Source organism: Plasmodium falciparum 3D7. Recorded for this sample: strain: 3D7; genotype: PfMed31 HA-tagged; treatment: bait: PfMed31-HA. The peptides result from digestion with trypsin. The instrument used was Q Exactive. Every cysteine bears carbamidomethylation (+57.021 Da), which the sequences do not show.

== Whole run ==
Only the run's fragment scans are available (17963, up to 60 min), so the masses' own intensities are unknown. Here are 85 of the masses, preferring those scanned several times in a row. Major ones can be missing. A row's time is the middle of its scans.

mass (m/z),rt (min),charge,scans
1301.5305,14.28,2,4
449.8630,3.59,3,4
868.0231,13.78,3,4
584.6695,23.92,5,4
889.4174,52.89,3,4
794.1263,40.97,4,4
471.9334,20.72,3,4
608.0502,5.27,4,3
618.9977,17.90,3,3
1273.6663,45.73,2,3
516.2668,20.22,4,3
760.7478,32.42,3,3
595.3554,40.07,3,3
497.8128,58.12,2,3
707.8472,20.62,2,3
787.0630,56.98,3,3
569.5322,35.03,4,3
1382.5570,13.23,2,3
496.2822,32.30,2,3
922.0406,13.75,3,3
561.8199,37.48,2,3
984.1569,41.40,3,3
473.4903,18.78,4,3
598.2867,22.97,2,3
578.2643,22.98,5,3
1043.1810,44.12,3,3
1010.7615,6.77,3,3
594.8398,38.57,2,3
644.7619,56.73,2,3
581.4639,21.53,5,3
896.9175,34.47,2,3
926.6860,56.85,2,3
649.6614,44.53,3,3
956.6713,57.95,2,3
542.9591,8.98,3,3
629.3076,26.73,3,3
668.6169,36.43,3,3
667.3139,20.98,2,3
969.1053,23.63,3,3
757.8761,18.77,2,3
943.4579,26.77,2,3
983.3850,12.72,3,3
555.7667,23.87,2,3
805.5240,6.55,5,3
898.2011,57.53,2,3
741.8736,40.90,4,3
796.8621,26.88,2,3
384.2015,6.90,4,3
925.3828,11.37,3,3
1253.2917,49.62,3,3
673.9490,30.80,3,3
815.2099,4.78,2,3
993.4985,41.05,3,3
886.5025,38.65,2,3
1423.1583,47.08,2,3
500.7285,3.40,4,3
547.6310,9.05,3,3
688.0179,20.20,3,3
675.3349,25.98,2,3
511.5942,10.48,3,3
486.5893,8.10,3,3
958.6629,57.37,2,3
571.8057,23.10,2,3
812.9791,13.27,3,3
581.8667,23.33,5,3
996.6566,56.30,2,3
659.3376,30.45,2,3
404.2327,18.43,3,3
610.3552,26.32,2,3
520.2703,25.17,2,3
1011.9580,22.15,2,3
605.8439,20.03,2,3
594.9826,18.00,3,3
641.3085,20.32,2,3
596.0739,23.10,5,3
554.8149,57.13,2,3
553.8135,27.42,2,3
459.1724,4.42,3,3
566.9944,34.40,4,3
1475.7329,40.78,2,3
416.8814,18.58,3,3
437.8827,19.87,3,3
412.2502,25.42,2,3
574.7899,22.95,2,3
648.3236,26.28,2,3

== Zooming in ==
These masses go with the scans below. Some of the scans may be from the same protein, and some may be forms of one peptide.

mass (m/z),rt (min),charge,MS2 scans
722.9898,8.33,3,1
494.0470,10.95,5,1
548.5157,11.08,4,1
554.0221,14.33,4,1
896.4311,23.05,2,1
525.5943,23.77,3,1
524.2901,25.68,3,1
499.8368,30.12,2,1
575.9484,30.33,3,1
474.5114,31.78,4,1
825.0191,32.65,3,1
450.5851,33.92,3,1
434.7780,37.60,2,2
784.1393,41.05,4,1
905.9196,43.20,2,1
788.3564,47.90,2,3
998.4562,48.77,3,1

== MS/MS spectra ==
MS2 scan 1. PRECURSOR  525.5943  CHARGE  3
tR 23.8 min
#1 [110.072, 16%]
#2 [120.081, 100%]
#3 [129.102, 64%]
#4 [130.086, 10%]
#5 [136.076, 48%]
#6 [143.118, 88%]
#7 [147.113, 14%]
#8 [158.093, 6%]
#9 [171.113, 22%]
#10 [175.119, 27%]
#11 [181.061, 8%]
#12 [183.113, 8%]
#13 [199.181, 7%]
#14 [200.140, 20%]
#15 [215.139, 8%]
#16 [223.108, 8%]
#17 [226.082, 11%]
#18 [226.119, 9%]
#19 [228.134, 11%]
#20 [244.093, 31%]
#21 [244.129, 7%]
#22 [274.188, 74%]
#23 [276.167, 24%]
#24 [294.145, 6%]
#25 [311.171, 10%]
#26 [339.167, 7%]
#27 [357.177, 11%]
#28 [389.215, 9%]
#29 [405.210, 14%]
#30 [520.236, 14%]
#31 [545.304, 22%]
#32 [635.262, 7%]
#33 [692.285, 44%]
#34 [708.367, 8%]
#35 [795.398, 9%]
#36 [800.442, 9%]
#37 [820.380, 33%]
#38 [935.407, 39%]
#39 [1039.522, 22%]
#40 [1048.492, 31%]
Ions assigned: {"y1": 175.12, "y2": 276.17, "y3": 405.21, "y4": 520.24, "y5": 635.26, "y6": 692.29, "y7": 820.38, "y8": 935.41, "y9": 1048.49, "b2": 171.11, "y1-NH3": 158.09, "a2": 143.12, "int LEN-H2O": 339.17, "int LEN": 357.18}
Top candidate: GLENILDKGDDETR [99%]

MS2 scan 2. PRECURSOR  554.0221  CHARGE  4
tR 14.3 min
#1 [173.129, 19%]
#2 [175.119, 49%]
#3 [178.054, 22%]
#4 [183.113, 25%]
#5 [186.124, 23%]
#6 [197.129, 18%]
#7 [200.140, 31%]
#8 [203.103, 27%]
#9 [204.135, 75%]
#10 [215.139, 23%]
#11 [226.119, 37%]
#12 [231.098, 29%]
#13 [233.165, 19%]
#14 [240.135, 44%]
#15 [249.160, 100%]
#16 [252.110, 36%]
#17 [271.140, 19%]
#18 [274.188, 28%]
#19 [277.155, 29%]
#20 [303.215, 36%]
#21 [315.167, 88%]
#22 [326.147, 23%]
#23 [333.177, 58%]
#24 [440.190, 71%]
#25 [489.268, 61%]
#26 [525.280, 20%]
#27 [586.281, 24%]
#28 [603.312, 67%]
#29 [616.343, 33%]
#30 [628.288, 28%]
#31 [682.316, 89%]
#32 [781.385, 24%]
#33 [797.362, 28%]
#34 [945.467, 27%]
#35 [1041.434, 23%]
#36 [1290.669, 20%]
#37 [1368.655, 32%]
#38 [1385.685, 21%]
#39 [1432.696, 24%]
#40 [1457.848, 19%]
Ions assigned: {"y2": 204.14, "y3": 333.18, "y5": 489.27, "y6": 603.31, "y9": 945.47, "y13": 1432.70, "b3": 326.15, "b4": 440.19, "b6": 682.32, "b7": 781.39, "y2-H2O": 186.12, "y3-H2O": 315.17, "y6-NH3": 586.28, "int TE-CO": 203.10, "int TE": 231.10, "int HN": 252.11, "int NGV": 271.14}
Top candidate: STHNLEVTEEKNDLNGVEGK [90%]

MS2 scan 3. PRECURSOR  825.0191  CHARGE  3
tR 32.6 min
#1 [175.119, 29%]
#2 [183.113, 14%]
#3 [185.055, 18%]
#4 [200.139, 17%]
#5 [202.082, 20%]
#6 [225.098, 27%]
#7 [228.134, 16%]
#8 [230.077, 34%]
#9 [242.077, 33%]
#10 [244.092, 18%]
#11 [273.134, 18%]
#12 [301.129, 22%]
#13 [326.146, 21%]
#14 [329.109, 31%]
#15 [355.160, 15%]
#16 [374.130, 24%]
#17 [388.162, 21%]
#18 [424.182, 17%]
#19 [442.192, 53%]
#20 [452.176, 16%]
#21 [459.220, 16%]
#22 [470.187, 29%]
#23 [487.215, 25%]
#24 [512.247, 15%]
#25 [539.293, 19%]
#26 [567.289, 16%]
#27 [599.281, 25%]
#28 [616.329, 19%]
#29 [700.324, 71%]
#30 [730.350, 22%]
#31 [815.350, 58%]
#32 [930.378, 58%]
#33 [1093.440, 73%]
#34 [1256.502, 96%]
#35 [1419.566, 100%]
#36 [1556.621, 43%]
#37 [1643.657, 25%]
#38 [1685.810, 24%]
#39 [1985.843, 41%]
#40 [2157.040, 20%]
Ions assigned: {"y1": 175.12, "y4": 512.25, "y5": 599.28, "y6": 700.32, "y7": 815.35, "y8": 930.38, "y9": 1093.44, "y10": 1256.50, "y11": 1419.57, "y12": 1556.62, "y13": 1643.66, "y17": 1985.84, "b4": 374.13, "b5": 487.22, "b3-H2O": 242.08, "b5-NH3": 470.19, "a5": 459.22, "int NL-CO": 200.14, "int DN-CO": 202.08, "int SH": 225.10, "int NL": 228.13, "int DN": 230.08, "int HY-CO": 273.13, "int HY": 301.13, "int TSH": 326.15, "int SHY": 388.16}
Top candidate: GSDNLGALTSHYYYDDTSSSYR isolated at M+1 [85%]; something else [15%]

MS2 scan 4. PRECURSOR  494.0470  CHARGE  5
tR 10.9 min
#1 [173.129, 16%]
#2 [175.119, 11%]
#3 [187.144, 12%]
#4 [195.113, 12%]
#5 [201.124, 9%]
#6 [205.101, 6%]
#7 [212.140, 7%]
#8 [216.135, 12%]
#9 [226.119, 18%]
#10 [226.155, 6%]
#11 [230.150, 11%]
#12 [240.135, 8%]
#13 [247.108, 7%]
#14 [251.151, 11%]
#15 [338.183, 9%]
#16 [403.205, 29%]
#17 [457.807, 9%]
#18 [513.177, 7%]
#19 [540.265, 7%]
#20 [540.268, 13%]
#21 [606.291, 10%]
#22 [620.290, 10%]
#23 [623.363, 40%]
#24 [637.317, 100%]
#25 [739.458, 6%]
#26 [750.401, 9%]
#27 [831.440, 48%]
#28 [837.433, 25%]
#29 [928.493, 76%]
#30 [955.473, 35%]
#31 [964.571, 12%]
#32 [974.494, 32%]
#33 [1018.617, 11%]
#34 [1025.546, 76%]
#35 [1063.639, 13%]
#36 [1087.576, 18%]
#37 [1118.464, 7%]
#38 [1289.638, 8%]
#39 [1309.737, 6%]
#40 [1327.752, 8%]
Ions assigned: {"y1": 175.12, "y3": 403.21, "y4": 540.27, "y5": 637.32, "y6": 750.40, "y7": 837.43, "y8": 974.49, "y9": 1087.58, "y11": 1289.64, "b2": 201.12, "y5-NH3": 620.29, "b17-NH3²⁺": 955.47, "a2": 173.13, "int TK-H2O": 212.14, "int SK": 216.14, "int TK": 230.15, "int IH": 251.15, "int IHS": 338.18}
Top candidate: LSKEETKETMSDIHSIPHNNR [99%]

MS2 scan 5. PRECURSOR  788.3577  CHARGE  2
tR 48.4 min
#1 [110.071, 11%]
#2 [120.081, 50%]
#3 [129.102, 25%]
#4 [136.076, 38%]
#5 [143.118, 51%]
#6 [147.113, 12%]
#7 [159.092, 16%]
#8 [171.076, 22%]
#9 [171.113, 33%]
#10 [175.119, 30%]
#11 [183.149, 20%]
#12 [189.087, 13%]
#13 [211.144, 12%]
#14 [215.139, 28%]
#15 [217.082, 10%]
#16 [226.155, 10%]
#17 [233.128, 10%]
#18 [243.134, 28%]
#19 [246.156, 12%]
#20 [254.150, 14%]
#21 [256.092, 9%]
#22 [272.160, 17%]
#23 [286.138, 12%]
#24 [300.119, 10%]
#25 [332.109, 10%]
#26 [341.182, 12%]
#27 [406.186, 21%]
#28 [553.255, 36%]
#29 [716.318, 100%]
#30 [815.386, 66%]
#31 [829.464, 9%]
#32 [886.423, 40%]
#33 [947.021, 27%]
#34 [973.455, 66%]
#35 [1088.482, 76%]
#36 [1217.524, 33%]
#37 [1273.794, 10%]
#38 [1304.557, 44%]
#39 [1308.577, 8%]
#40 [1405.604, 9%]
Ions assigned: nothing assigned
Top candidate: no confident match

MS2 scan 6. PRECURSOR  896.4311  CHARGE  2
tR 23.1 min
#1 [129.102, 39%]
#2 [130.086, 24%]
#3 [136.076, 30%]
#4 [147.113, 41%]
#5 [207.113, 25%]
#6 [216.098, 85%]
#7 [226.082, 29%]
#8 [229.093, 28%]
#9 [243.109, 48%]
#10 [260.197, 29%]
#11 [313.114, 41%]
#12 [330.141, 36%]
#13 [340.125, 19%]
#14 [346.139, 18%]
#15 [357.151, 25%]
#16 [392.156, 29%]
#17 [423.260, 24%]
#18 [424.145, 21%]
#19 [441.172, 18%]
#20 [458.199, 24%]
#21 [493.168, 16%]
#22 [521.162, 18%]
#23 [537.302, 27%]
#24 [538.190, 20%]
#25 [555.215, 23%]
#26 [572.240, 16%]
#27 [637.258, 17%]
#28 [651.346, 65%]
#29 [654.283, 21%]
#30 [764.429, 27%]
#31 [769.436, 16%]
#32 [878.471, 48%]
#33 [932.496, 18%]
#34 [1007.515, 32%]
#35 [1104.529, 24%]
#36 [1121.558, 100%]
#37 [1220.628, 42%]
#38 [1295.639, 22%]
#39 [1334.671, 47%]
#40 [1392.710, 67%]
Ions assigned: {"y1": 147.11, "y2": 260.20, "y3": 423.26, "y4": 537.30, "y5": 651.35, "y6": 764.43, "y7": 878.47, "y8": 1007.52, "y9": 1121.56, "y10": 1220.63, "y11": 1334.67, "b2": 216.10, "b3": 330.14, "b4": 458.20, "b5": 572.24, "y1-H2O": 129.10, "y1-NH3": 130.09, "y9-NH3": 1104.53, "b3-NH3": 313.11, "b4-NH3": 441.17, "b5-NH3": 555.22, "b6-NH3": 654.28, "int NN": 229.09, "int NQ": 243.11, "int NNQ": 357.15, "int NNY": 392.16, "Y immonium": 136.08}
Top candidate: TNNQNVNENINNYIK [99%]

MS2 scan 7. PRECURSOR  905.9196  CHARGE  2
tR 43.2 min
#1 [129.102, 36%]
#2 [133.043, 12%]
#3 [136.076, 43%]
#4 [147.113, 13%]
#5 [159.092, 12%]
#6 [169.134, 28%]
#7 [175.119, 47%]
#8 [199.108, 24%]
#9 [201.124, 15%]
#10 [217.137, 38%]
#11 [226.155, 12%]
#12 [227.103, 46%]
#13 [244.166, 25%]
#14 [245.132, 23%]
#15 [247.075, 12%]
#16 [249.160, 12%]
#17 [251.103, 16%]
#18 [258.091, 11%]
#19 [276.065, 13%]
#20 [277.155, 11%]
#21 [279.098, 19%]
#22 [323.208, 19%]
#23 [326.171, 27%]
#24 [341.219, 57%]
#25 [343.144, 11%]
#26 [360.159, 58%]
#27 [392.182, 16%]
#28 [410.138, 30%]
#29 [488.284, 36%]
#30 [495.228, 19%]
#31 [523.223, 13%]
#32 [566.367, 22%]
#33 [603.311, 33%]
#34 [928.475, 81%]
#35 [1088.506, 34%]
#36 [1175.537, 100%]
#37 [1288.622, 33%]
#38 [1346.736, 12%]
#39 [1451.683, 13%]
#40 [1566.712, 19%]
Ions assigned: {"y1": 175.12, "y4": 488.28, "y5": 603.31, "y8": 928.48, "y9": 1088.51, "y10": 1175.54, "y11": 1288.62, "y12": 1451.68, "y13": 1566.71, "b2": 245.13, "b3": 360.16, "b4": 523.22, "a2": 217.14, "a4": 495.23, "int LS": 201.12, "int MD": 247.08, "int YL-CO": 249.16, "int DY-CO": 251.10, "int CP": 258.09, "int YL": 277.16, "int DY": 279.10, "int PLD": 326.17, "int DYL": 392.18, "int MDY": 410.14, "C(cam) immonium": 133.04, "Y immonium": 136.08}
Top candidate: IMDYLSCPLDDVVDR [99%]

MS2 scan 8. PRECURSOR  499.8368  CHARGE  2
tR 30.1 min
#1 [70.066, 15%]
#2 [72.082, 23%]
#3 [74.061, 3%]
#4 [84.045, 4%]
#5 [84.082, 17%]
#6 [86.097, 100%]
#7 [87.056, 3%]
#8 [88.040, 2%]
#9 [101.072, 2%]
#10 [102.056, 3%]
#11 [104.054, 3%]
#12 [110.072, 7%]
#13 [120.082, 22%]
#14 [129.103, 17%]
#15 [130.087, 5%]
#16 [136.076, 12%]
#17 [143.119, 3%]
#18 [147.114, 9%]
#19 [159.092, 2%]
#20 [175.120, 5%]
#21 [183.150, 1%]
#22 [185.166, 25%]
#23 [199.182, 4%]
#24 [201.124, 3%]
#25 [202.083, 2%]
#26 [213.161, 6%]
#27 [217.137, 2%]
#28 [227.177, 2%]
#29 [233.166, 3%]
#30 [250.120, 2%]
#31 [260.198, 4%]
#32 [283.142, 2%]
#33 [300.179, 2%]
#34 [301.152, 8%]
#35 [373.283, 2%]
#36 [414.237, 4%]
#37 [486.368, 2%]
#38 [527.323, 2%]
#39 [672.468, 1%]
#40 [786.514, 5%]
Ions assigned: {"y1": 147.11, "y2": 260.20, "y3": 373.28, "y4": 486.37, "y6": 672.47, "y7": 786.51, "b2": 213.16, "b4": 414.24, "y1-H2O": 129.10, "y1-NH3": 130.09, "a2": 185.17, "int LL-CO": 199.18, "int NS": 202.08, "int LL": 227.18, "int VNS-H2O": 283.14, "int VNS": 301.15, "V immonium": 72.08, "K-NH3 immonium": 84.08, "L/I immonium": 86.10, "N immonium": 87.06}
Top candidate: IVNSVLLLK [90%]

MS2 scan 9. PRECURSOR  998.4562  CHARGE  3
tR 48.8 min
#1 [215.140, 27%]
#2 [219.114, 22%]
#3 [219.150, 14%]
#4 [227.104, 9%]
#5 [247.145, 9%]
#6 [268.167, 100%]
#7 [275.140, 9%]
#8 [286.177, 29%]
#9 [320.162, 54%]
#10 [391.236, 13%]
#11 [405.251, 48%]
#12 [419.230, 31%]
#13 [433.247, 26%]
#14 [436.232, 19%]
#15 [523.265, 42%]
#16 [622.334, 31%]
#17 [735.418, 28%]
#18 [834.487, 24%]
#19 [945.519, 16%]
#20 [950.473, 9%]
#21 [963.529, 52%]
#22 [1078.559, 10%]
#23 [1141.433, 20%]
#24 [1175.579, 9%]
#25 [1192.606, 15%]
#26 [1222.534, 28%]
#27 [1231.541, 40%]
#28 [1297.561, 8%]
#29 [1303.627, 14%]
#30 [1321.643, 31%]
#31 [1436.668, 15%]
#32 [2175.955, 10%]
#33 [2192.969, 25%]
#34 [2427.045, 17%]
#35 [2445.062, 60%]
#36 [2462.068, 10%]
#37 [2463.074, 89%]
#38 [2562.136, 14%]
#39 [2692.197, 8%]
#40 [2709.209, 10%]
Ions assigned: nothing assigned
Top candidate: none found

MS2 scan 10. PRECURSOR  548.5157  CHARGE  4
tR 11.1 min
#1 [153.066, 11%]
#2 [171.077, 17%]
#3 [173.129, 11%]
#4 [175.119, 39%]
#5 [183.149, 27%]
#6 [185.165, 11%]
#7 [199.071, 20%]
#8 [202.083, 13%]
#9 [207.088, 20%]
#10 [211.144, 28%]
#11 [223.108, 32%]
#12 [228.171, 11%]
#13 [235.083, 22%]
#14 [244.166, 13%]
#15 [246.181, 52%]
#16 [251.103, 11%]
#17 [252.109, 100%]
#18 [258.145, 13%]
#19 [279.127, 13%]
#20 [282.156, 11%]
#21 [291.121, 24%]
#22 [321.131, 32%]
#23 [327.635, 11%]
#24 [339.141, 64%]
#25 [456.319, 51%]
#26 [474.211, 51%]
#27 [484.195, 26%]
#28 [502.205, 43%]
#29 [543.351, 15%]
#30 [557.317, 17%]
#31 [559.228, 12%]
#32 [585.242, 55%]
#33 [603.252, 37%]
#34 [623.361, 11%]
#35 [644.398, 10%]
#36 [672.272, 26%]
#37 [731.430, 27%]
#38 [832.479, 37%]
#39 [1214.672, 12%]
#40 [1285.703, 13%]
Ions assigned: nothing assigned
Top candidate: no peptide assigned

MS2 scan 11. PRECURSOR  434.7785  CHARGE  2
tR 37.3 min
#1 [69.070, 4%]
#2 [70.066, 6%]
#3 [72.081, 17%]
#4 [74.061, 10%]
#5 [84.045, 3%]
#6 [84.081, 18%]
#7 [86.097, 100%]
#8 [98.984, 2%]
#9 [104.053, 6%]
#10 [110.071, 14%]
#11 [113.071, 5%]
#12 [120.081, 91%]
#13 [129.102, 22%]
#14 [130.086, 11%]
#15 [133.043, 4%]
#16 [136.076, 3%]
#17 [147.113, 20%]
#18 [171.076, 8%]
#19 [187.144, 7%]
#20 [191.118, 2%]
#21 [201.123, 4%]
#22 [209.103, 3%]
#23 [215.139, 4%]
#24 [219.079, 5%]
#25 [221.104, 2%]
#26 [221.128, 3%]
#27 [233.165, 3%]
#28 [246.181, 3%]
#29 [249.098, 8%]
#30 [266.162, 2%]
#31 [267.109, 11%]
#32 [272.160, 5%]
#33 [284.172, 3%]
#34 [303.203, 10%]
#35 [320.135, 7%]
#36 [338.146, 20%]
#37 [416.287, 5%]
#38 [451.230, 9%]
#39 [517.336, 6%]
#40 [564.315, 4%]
Ions assigned: nothing assigned
Top candidate: no confident match

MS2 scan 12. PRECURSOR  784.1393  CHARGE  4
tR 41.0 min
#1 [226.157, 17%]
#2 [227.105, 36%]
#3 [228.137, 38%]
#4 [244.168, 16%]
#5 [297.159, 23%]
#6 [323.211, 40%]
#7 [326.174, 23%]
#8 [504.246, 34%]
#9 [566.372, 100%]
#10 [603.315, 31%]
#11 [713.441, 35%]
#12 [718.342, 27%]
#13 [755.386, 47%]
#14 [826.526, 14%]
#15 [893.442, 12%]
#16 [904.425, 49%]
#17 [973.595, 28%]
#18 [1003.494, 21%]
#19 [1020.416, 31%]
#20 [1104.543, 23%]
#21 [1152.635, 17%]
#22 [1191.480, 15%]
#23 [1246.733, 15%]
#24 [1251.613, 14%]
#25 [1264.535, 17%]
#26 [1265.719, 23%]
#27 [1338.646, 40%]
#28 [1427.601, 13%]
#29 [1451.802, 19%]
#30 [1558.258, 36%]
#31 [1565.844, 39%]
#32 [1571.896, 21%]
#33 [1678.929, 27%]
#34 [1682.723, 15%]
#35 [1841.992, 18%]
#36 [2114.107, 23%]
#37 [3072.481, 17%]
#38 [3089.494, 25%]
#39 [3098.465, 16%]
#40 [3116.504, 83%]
Ions assigned: nothing assigned
Top candidate: unassigned

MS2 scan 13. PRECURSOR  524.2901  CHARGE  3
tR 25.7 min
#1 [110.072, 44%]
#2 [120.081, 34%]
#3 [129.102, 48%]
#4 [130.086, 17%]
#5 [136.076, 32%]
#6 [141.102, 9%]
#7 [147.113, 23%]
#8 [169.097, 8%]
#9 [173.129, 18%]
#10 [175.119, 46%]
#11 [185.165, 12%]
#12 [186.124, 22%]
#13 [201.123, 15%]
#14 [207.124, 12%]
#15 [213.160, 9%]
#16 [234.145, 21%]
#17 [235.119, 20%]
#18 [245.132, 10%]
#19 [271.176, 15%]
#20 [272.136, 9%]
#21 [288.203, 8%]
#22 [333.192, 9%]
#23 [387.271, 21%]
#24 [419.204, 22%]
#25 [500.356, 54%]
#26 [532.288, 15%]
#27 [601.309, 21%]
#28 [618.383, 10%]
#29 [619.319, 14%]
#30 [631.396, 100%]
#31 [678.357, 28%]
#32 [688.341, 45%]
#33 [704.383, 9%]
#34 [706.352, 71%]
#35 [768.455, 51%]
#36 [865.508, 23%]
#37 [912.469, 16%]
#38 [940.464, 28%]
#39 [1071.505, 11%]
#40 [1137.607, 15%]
Ions assigned: {"y1": 175.12, "y2": 288.20, "y3": 387.27, "y4": 500.36, "y5": 631.40, "y6": 768.46, "y7": 865.51, "b2": 272.14, "b3": 419.20, "b4": 532.29, "b5": 619.32, "b6": 706.35, "b8": 940.46, "b9": 1071.51, "y2-NH3": 271.18, "b5-H2O": 601.31, "b6-H2O": 688.34, "a6": 678.36, "a8": 912.47, "int IS-CO": 173.13, "int IV-CO": 185.17, "int IS": 201.12, "int PH-CO": 207.12, "int IV": 213.16, "int PH": 235.12, "int MI": 245.13, "H immonium": 110.07, "F immonium": 120.08}
Top candidate: RDFISSPHMIVIR [99%]

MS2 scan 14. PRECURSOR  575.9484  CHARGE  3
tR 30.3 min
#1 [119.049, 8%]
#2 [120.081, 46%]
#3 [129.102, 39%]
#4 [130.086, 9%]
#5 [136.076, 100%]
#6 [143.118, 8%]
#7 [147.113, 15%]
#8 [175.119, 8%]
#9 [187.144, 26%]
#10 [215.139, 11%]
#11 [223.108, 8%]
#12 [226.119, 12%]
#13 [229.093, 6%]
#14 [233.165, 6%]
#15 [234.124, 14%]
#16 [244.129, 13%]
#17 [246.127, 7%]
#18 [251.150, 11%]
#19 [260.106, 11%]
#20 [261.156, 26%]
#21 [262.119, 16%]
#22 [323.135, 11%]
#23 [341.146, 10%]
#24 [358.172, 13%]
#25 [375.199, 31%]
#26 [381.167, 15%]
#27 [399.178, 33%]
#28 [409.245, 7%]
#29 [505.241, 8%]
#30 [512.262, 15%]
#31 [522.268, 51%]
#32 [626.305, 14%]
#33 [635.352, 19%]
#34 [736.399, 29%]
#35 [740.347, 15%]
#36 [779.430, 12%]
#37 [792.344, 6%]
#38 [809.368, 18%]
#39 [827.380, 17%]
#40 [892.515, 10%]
Ions assigned: {"y1": 147.11, "y2": 261.16, "y3": 375.20, "y4": 522.27, "y5": 635.35, "y6": 736.40, "b2": 262.12, "b3": 399.18, "b4": 512.26, "b5": 626.31, "b6": 740.35, "b7": 827.38, "y1-H2O": 129.10, "y1-NH3": 130.09, "y2-NH3": 244.13, "y3-NH3": 358.17, "y4-NH3": 505.24, "b3-H2O": 381.17, "b7-H2O": 809.37, "a2": 234.12, "int TL-CO": 187.14, "int TL": 215.14, "int NN": 229.09, "int HL": 251.15, "F immonium": 120.08, "Y immonium": 136.08}
Top candidate: NFHLNNSYTLFNNK [99%]

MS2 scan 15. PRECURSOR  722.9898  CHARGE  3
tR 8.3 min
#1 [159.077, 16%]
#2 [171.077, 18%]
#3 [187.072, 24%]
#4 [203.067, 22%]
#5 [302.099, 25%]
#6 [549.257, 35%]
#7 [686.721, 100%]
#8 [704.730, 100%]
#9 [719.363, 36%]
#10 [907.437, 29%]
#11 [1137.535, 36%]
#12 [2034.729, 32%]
Ions assigned: {"y5": 549.26, "y7": 719.36, "y9": 907.44, "y11": 1137.54, "b2": 187.07, "b3": 302.10, "a2": 159.08, "int DS": 203.07}
Top candidate: ADDSNVDNKATESTAVDSEAK [90%]

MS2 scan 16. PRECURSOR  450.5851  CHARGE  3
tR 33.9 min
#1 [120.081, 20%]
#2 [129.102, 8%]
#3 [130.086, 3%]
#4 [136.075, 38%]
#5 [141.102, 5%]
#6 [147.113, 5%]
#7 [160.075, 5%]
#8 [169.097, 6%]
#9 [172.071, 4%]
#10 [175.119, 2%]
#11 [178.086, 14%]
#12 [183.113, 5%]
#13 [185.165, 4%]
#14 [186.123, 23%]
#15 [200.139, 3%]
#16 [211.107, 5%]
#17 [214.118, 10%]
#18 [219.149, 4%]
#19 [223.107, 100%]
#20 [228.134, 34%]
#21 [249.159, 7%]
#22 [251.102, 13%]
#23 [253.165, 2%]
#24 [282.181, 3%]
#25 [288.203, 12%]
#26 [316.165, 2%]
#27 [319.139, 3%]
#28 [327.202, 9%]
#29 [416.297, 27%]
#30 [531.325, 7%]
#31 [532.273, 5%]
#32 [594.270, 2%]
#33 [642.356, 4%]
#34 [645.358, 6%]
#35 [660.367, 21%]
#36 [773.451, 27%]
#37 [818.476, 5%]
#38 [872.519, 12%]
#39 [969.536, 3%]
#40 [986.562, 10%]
Ions assigned: {"y1": 147.11, "y3": 416.30, "y4": 531.33, "y5": 660.37, "y6": 773.45, "y7": 872.52, "y8": 986.56, "b2": 251.10, "y1-H2O": 129.10, "y1-NH3": 130.09, "y3-NH3²⁺": 200.14, "y5-H2O": 642.36, "y8-NH3": 969.54, "a2": 223.11, "int NV-CO": 186.12, "int NV": 214.12, "int IN": 228.13, "int INV": 327.20, "Y immonium": 136.08}
Top candidate: SYINVIEDLRK [99%]

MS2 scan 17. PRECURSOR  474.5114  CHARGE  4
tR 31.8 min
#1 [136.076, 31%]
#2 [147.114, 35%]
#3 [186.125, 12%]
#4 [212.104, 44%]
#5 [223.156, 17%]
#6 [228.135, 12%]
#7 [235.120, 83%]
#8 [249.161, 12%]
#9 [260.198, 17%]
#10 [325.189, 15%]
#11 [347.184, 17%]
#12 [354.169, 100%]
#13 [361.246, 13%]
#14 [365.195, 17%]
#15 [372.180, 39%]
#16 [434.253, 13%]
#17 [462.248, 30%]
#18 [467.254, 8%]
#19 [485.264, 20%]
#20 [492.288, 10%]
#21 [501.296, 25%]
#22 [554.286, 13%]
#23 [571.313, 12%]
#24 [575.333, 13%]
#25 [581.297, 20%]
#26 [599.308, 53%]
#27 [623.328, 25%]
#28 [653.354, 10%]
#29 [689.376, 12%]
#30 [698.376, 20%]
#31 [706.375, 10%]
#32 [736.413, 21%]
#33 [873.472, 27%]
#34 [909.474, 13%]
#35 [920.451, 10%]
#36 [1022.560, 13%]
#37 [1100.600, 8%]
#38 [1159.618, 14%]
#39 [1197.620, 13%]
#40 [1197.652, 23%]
Ions assigned: {"y1": 147.11, "y2": 260.20, "y3": 361.25, "y4": 492.29, "y5": 623.33, "y6": 736.41, "y7": 873.47, "y9": 1100.60, "y10": 1197.65, "b2": 235.12, "b3": 372.18, "b4": 485.26, "b5": 599.31, "b6": 698.38, "b8": 909.47, "b9": 1022.56, "b10": 1159.62, "b3-H2O": 354.17, "b4-H2O": 467.25, "b5-H2O": 581.30, "b10-H2O²⁺": 571.31, "int PN": 212.10, "int LN": 228.14, "int PNL": 325.19, "int HLN": 365.20, "int PHLN": 462.25, "int PNLHI": 575.33, "int PNLHIM": 706.38}
Top candidate: HPHLNVPNLHIMMTLK [90%]

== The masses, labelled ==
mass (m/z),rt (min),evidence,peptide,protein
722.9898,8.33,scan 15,ADDSNVDNKATESTAVDSEAK,"RNA-binding protein, putative (Q8IE18)"
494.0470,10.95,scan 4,LSKEETKETMSDIHSIPHNNR,"HP12 protein homolog, putative (Q8ILD4)"
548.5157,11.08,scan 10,unknown,-
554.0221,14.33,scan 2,STHNLEVTEEKNDLNGVEGK,"RNA-binding protein, putative (Q8IE18)"
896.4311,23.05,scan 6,TNNQNVNENINNYIK,"HP12 protein homolog, putative (Q8ILD4)"
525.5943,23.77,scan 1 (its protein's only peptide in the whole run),GLENILDKGDDETR,Armadillo repeat protein (Q8IKR2) (rests on one peptide)
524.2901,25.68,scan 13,RDFISSPHMIVIR,protein-synthesizing GTPase (Q8ILY9)
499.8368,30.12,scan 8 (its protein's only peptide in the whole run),IVNSVLLLK,Aspartyl protease (Q8IJF2) (rests on one peptide)
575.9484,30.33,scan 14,NFHLNNSYTLFNNK,"HP12 protein homolog, putative (Q8ILD4)"
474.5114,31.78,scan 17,HPHLNVPNLHIMMTLK,"40S ribosomal protein S10, putative (Q8IBQ5)"
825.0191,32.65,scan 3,GSDNLGALTSHYYYDDTSSSYR isolated at M+1,"HP12 protein homolog, putative (Q8ILD4)"
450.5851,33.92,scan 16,SYINVIEDLRK,"HP12 protein homolog, putative (Q8ILD4)"
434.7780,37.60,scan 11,unknown,-
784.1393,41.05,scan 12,unknown,-
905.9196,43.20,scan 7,IMDYLSCPLDDVVDR,Uncharacterized protein (O96191)
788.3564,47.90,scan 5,unknown,-
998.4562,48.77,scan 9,unknown,-

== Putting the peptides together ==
- Scans 2 and 15: 2 peptides of RNA-binding protein, putative (PF3D7_1330800, Q8IE18). These scans cover residues 23-43 and 283-302 of its 596 residues.
- Scans 3, 4, 6, 14 and 16: 5 peptides of HP12 protein homolog, putative (PF3D7_1432800, Q8ILD4). These scans cover residues 418-428, 447-460, 472-493, 557-577 and 618-632 of its 733 residues.